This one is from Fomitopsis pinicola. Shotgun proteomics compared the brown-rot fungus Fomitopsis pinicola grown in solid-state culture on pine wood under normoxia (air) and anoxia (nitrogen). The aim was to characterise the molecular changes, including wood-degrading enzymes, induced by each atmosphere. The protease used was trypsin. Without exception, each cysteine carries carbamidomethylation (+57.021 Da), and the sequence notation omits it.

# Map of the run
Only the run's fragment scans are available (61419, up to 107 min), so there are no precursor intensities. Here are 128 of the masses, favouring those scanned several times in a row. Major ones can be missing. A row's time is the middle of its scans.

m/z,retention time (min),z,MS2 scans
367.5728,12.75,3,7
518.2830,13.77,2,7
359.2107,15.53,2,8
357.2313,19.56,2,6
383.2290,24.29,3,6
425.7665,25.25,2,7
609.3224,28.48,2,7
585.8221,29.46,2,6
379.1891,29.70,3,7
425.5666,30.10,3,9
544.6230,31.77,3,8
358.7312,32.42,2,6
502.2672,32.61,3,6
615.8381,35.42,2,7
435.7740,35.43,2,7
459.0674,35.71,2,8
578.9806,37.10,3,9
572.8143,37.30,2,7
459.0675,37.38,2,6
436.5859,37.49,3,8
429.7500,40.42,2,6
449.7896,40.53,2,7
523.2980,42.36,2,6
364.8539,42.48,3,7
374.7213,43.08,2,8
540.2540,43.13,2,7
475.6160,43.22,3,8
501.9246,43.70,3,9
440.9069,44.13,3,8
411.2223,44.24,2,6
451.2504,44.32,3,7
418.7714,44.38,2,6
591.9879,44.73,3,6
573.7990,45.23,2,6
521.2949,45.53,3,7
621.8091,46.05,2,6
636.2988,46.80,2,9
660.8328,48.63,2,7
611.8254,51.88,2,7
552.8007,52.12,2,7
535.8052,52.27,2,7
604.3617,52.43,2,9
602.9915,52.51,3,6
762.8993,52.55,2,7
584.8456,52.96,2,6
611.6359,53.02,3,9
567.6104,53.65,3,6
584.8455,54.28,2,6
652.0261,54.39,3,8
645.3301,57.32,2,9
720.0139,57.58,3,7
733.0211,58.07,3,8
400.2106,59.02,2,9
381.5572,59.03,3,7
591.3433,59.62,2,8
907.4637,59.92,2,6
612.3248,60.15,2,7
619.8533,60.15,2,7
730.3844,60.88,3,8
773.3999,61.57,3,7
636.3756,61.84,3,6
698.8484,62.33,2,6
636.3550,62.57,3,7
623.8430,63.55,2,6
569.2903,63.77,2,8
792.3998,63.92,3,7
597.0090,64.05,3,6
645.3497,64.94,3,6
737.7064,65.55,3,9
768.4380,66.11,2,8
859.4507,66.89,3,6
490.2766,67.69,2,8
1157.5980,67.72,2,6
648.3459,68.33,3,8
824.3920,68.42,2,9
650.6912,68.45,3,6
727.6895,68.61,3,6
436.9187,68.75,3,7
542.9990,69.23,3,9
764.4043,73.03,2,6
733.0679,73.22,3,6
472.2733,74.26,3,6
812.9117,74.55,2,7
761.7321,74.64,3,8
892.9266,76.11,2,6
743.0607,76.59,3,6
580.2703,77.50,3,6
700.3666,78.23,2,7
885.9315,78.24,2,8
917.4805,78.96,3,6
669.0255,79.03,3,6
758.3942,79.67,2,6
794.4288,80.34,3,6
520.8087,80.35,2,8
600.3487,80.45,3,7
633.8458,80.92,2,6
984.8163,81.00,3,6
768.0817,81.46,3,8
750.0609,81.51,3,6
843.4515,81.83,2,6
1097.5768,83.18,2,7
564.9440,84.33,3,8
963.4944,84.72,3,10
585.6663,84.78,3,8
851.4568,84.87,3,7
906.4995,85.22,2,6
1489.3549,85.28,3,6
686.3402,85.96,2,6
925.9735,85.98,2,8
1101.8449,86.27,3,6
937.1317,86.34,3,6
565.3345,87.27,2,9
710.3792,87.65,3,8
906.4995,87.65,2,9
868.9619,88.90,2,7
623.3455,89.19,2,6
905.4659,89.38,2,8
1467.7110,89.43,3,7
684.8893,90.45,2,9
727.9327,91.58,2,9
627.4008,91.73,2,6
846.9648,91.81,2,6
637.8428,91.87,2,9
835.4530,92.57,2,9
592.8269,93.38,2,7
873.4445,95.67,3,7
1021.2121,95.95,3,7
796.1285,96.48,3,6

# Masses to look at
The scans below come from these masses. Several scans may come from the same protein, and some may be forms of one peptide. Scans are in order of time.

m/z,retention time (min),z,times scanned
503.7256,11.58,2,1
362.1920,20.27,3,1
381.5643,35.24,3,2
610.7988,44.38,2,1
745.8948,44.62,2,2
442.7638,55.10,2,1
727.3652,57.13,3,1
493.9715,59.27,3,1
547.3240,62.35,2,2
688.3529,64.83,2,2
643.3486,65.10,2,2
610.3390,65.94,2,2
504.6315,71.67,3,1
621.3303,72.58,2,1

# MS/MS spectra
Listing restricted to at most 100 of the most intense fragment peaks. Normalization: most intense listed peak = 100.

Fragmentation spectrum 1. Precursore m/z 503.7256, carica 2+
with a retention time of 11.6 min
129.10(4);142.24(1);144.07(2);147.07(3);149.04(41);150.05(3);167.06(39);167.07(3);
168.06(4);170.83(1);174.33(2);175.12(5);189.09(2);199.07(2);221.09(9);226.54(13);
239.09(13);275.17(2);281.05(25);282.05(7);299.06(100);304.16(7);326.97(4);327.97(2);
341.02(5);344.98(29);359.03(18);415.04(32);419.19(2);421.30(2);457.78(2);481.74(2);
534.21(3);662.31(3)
Possible sequences:
* DTQKDDER (90%)
Source protein: Dihydroorotate dehydrogenase (quinone), mitochondrial (FOMPIDRAFT_1023363, S8EDI6, Fomitopsis schrenkii)
Fragment matches: 175.12: y1, 189.09: a2, 199.07: b2-H2O, 304.16: y2, 419.19: y3, 534.21: y4, 662.31: y5

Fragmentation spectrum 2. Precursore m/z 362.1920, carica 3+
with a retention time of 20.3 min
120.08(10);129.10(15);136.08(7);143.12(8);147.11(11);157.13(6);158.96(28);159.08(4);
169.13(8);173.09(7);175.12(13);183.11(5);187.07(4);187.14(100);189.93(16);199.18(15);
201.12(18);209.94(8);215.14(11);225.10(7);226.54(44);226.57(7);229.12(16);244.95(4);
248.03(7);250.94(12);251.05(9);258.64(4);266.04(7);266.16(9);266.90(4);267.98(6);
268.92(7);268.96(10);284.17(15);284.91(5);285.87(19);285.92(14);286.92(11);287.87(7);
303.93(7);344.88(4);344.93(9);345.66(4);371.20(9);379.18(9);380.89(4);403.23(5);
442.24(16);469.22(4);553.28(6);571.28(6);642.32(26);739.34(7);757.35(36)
Possible sequences:
* TLLDAEASHK (99%)
Source protein: Dihydroorotate dehydrogenase (quinone), mitochondrial (FOMPIDRAFT_1023363, S8EDI6, Fomitopsis schrenkii)
Fragment matches: 129.10: y1-H2O, 147.11: y1, 187.14: a2, 215.14: b2, 266.16: y2-H2O, 284.17: y2, 371.20: y3, 379.18: y7²⁺, 442.24: y4, 553.28: y5-H2O, 571.28: y5, 642.32: y6, 739.34: y7-H2O, 757.35: y7

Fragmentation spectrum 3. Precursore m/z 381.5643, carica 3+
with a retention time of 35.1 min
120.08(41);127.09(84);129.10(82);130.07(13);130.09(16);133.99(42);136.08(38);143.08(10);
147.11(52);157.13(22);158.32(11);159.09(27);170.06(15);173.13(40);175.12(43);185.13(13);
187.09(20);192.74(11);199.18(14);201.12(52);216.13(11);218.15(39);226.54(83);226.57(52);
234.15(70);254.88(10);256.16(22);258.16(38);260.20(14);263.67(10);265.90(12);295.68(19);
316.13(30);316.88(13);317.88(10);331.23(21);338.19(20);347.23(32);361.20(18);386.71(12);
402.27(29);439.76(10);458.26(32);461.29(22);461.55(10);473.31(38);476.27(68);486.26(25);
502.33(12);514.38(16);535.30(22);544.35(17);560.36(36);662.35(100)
Possible sequences:
* IKDEIAAALAK (99%)
Source protein: Dihydroorotate dehydrogenase (quinone), mitochondrial (FOMPIDRAFT_1023363, S8EDI6, Fomitopsis schrenkii)
Fragment matches: 129.10: y1-H2O, 130.09: y1-NH3, 147.11: y1, 201.12: y2-NH3, 218.15: y2, 331.23: y3, 402.27: y4, 458.26: a4, 473.31: y5, 486.26: b4, 544.35: y6

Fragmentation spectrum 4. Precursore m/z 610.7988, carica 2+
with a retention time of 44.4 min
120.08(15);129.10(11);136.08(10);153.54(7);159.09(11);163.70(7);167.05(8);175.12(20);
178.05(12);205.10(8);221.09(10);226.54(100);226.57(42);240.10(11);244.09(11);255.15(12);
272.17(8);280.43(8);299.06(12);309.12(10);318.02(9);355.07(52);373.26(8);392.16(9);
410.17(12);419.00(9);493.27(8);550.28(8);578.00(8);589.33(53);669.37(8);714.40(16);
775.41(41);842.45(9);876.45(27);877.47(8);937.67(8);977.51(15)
Possible sequences:
* ENTTWSEVVR (99%)
Source protein: Dihydroorotate dehydrogenase (quinone), mitochondrial (FOMPIDRAFT_1023363, S8EDI6, Fomitopsis schrenkii)
Fragment matches: 159.09: Imm-W, 175.12: y1, 244.09: b2, 373.26: y3, 589.33: y5, 775.41: y6, 876.45: y7, 977.51: y8

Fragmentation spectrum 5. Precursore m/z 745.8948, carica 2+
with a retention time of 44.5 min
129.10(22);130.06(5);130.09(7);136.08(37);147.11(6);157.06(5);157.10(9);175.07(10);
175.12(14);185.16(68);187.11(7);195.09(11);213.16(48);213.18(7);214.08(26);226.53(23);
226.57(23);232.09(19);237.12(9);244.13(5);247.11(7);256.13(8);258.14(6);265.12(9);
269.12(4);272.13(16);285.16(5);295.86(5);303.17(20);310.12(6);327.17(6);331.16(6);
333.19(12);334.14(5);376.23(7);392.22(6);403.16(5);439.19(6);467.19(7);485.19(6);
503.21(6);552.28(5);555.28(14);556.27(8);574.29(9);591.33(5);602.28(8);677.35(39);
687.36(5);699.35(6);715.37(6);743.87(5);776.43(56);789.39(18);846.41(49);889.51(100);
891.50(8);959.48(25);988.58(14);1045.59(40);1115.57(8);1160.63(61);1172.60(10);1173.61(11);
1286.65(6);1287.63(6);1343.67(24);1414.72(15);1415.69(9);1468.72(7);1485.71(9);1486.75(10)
Possible sequences:
* SSGVDGVIVSNTTVR (99%)
Source protein: Dihydroorotate dehydrogenase (quinone), mitochondrial (FOMPIDRAFT_1023363, S8EDI6, Fomitopsis schrenkii)
Fragment matches: 157.06: b2-H2O, 175.07: b2, 175.12: y1, 214.08: b3-H2O, 232.09: b3, 244.13: internal-SGV, 272.13: internal-GVD, 303.17: a4, 331.16: b4, 485.19: b6-H2O, 503.21: b6, 574.29: a7, 602.28: b7, 677.35: y6, 776.43: y7, 889.51: y8, 988.58: y9, 1045.59: y10, 1160.63: y11
Another precursor seems to contribute: VIYTSSVAAGNGGVIGPHYASSK, 3+, precursor 745.72. Ions: 147.11: y1, 213.16: b2, 392.22: y4, 789.39: y7, 846.41: y8, 1172.60: y12, 1286.65: y13, 1343.67: y14

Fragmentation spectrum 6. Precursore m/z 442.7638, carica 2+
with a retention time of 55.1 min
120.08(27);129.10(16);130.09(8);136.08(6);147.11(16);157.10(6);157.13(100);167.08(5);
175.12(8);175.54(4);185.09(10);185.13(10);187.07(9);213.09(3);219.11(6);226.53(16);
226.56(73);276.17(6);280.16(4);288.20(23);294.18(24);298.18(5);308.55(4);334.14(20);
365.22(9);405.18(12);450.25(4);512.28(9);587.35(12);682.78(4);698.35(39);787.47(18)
Possible sequences:
* SPIADLLR (40%)
* PVTGLEIR (10%)
More than one sequence is compatible with the scan.
Source protein: Uncharacterized protein (DAEQUDRAFT_731101, A0A165MH77, Daedalea quercina), if the peptide is right
Fragment matches for the first candidate: 157.10: a2, 167.08: b2-H2O, 175.12: y1, 185.09: b2, 280.16: b3-H2O, 288.20: y2, 294.18: y5²⁺, 298.18: b3, 587.35: y5

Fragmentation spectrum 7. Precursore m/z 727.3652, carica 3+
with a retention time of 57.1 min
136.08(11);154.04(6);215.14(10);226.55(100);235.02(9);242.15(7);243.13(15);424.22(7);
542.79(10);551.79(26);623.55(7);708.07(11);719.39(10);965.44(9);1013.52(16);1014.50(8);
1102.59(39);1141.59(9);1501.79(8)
Possible sequences:
* IEEGEM[Oxidation]FLLPANTPHNPVR (60%)
Source protein: 3-hydroxyanthranilate 3,4-dioxygenase (BNA1, A0A165KIF0, Daedalea quercina), if the peptide is right
Fragment matches: 215.14: a2, 243.13: b2, 542.79: y10-H2O²⁺, 551.79: y10²⁺, 719.39: y6, 965.44: b8, 1102.59: y10

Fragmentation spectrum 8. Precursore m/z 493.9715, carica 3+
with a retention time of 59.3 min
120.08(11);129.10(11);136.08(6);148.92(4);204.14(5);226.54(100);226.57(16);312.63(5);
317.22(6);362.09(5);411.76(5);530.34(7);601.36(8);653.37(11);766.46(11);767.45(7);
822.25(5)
Possible sequences:
* ASLRPGALLAVNLGK (90%)
Source protein: Dihydroorotate dehydrogenase (quinone), mitochondrial (FOMPIDRAFT_1023363, S8EDI6, Fomitopsis schrenkii)
Fragment matches: 129.10: y1-H2O, 204.14: y2, 317.22: y3, 530.34: y5, 601.36: y6, 653.37: b7, 766.46: b8

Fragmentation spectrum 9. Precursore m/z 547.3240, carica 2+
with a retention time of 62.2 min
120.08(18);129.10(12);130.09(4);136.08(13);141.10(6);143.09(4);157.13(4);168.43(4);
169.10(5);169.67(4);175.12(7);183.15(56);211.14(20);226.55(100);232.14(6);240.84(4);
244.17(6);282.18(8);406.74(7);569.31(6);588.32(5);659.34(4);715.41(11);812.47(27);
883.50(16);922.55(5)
Possible sequences:
* PLAPPINFPK (45%)
* PIAPPINFPK (45%)
The I/L forms fit the peaks equally well.
Source protein: 3-hydroxyanthranilate 3,4-dioxygenase (BNA1, A0A165KIF0, Daedalea quercina)
Fragment matches for the first candidate: 120.08: Imm-F, 129.10: y1-H2O, 130.09: y1-NH3, 141.10: internal-AP-CO, 169.10: internal-AP, 183.15: a2, 211.14: b2, 244.17: y2, 282.18: b3, 406.74: y7²⁺, 569.31: internal-PPINF, 715.41: y6, 812.47: y7, 883.50: y8

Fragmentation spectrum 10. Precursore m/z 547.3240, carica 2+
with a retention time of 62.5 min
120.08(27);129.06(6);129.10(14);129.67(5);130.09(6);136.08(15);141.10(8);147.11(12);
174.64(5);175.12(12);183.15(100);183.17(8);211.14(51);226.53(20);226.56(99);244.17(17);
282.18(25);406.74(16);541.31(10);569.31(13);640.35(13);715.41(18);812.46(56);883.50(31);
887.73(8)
Possible sequences:
* PLAPPINFPK (50%)
* PIAPPINFPK (50%)
The I/L forms fit the peaks equally well.
Source protein: 3-hydroxyanthranilate 3,4-dioxygenase (BNA1, A0A165KIF0, Daedalea quercina)
Fragment matches for the first candidate: 120.08: Imm-F, 129.10: y1-H2O, 130.09: y1-NH3, 147.11: y1, 183.15: a2, 211.14: b2, 244.17: y2, 282.18: b3, 406.74: y7²⁺, 569.31: internal-PPINF, 715.41: y6, 812.46: y7, 883.50: y8

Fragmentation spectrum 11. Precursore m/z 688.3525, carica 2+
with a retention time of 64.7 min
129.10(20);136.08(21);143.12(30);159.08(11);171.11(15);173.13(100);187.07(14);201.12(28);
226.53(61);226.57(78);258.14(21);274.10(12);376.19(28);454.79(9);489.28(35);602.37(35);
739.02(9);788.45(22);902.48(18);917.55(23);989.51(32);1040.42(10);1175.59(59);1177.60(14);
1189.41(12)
Possible sequences:
* SLGESNWLLSNR (99%)
Source protein: Stealth protein CR3 conserved region 3 domain-containing protein (FOMPIDRAFT_1031336, S8FAL3, Fomitopsis schrenkii)
Fragment matches: 143.12: internal-LG-CO, 159.08: internal-GE-CO, 171.11: internal-LG, 173.13: a2, 187.07: internal-GE, 201.12: b2, 258.14: b3, 274.10: internal-GES, 376.19: y3, 489.28: y4, 602.37: y5, 788.45: y6, 902.48: y7, 989.51: y8, 1175.59: y10

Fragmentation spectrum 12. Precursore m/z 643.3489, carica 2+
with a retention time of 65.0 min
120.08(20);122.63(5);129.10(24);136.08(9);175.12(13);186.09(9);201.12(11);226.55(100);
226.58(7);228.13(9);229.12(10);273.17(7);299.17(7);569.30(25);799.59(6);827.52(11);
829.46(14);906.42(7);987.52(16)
Possible sequences:
* QGLSAFLPPAER (90%)
Source protein: Stealth protein CR3 conserved region 3 domain-containing protein (FOMPIDRAFT_1031336, S8FAL3, Fomitopsis schrenkii)
Fragment matches: 120.08: Imm-F, 175.12: y1, 186.09: b2, 299.17: b3, 569.30: y5, 829.46: y7, 987.52: y9

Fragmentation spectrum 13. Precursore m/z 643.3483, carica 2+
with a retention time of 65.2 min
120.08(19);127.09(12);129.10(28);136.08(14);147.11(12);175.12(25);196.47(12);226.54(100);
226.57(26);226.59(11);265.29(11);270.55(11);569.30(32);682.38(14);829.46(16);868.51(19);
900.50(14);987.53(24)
The same precursor as scan 12 and at about the same time. Shared peaks include scan 12's y1, y5, y7 and y9.
Possible sequences:
* QGLSAFLPPAER (99%)
Source protein: Stealth protein CR3 conserved region 3 domain-containing protein (FOMPIDRAFT_1031336, S8FAL3, Fomitopsis schrenkii)
Fragment matches: 120.08: Imm-F, 175.12: y1, 569.30: y5, 682.38: y6, 829.46: y7, 900.50: y8, 987.53: y9

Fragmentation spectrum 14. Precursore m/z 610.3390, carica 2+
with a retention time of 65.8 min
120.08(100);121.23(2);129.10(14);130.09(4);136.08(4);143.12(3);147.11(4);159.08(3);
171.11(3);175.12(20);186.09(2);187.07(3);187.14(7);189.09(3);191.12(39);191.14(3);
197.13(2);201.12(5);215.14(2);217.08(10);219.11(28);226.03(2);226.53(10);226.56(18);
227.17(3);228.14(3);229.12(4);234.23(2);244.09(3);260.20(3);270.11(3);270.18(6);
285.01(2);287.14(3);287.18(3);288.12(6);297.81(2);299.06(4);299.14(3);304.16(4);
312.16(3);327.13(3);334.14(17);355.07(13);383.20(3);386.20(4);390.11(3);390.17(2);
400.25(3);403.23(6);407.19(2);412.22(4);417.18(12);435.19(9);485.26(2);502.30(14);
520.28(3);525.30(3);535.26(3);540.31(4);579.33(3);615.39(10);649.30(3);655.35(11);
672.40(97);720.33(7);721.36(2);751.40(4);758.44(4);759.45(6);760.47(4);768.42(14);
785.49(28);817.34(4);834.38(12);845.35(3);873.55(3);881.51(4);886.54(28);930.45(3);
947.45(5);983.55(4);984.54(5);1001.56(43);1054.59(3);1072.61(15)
Possible sequences:
* FAN[Deamidated]TIGLVVER (99%)
Source protein: 3-hydroxyanthranilate 3,4-dioxygenase (BNA1, A0A165KIF0, Daedalea quercina)
Fragment matches: 120.08: Imm-F, 143.12: internal-IG-CO, 159.08: internal-AN[Deamidated]-CO, 171.11: internal-IG, 175.12: y1, 187.07: internal-AN[Deamidated], 187.14: internal-TI-CO, 189.09: internal-N[Deamidated]T-CO, 191.12: a2, 197.13: internal-TI-H2O, 201.12: internal-VE-CO, 215.14: internal-TI, 217.08: internal-N[Deamidated]T, 219.11: b2, 229.12: internal-VE, 270.18: internal-GLV, 287.14: y2-NH3, 288.12: internal-AN[Deamidated]T, 304.16: y2, 334.14: b3, 386.20: y3-NH3, 403.23: y3, 407.19: a4, 417.18: b4-H2O, 435.19: b4, 502.30: y4, 615.39: y5, 672.40: y6, 785.49: y7, 886.54: y8, 983.55: y9-H2O, 984.54: y9-NH3, 1001.56: y9, 1054.59: y10-H2O, 1072.61: y10

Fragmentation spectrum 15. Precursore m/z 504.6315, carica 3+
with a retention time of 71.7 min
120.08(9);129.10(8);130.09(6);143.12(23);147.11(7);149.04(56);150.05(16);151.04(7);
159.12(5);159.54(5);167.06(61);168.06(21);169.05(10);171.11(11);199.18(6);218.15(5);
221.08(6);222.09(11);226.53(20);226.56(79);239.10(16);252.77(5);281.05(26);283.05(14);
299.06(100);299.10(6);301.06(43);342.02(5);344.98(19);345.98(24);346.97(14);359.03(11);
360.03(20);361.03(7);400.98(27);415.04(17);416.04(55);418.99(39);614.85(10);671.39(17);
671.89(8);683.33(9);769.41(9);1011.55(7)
Possible sequences:
* AVLGVLDRVEEIAK (90%)
Source protein: Serine/threonine-protein phosphatase 2A activator (FOMPIDRAFT_1154149, S8EUG0, Fomitopsis schrenkii)
Fragment matches: 129.10: y1-H2O, 130.09: y1-NH3, 143.12: a2, 147.11: y1, 171.11: b2, 218.15: y2, 614.85: y11²⁺, 671.39: y12²⁺

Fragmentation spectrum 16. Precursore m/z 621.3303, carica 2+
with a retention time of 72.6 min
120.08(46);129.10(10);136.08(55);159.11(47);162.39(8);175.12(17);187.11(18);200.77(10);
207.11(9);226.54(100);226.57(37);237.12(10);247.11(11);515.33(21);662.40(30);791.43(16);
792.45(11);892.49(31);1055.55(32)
Possible sequences:
* SVYTEFGLIGR (99%)
Source protein: Fungal-type protein kinase domain-containing protein (FOMPIDRAFT_1060536, S8E6D9, Fomitopsis schrenkii)
Fragment matches: 120.08: Imm-F, 136.08: Imm-Y, 159.11: a2, 175.12: y1, 187.11: b2, 515.33: y5, 662.40: y6, 892.49: y8, 1055.55: y9

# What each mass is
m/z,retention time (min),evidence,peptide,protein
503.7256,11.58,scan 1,DTQKDDER,"Dihydroorotate dehydrogenase (quinone), mitochondrial (S8EDI6)"
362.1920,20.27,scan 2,TLLDAEASHK,"Dihydroorotate dehydrogenase (quinone), mitochondrial (S8EDI6)"
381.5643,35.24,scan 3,IKDEIAAALAK,"Dihydroorotate dehydrogenase (quinone), mitochondrial (S8EDI6)"
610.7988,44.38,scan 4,ENTTWSEVVR,"Dihydroorotate dehydrogenase (quinone), mitochondrial (S8EDI6)"
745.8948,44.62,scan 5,SSGVDGVIVSNTTVR,"Dihydroorotate dehydrogenase (quinone), mitochondrial (S8EDI6)"
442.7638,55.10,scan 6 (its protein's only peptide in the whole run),SPIADLLR (only a guess),"Uncharacterized protein (A0A165MH77), if the peptide is right (rests on one peptide)"
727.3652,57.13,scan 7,IEEGEM[Oxidation]FLLPANTPHNPVR (uncertain),"BNA1, if the peptide is right"
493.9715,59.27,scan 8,ASLRPGALLAVNLGK,"Dihydroorotate dehydrogenase (quinone), mitochondrial (S8EDI6)"
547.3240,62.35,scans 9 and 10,PLAPPINFPK (I or L uncertain),BNA1
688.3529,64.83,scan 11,SLGESNWLLSNR,Stealth protein CR3 conserved region 3 domain-containing protein (S8FAL3)
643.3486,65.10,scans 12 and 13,QGLSAFLPPAER,Stealth protein CR3 conserved region 3 domain-containing protein (S8FAL3)
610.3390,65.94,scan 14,FAN[Deamidated]TIGLVVER,BNA1
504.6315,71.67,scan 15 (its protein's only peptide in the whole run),AVLGVLDRVEEIAK,Serine/threonine-protein phosphatase 2A activator (S8EUG0) (rests on one peptide)
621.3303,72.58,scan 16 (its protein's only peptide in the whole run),SVYTEFGLIGR,Fungal-type protein kinase domain-containing protein (S8E6D9) (rests on one peptide)

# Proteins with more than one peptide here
- Scans 1, 2, 3, 4, 5 and 8: 6 peptides of Dihydroorotate dehydrogenase (quinone), mitochondrial (FOMPIDRAFT_1023363, S8EDI6, Fomitopsis schrenkii). These scans cover residues 6-15, 29-36, 137-151, 254-268 and 350-370 of its 447 residues.
- Scans 9, 10 and 14: 2 peptides of 3-hydroxyanthranilate 3,4-dioxygenase (BNA1, A0A165KIF0, Daedalea quercina). These scans cover residues 2-11 and 99-109 of its 174 residues. Scan 7 may belong here too.
- Scans 11, 12 and 13: 2 peptides of Stealth protein CR3 conserved region 3 domain-containing protein (FOMPIDRAFT_1031336, S8FAL3, Fomitopsis schrenkii). These scans cover residues 284-295 and 522-533 of its 661 residues.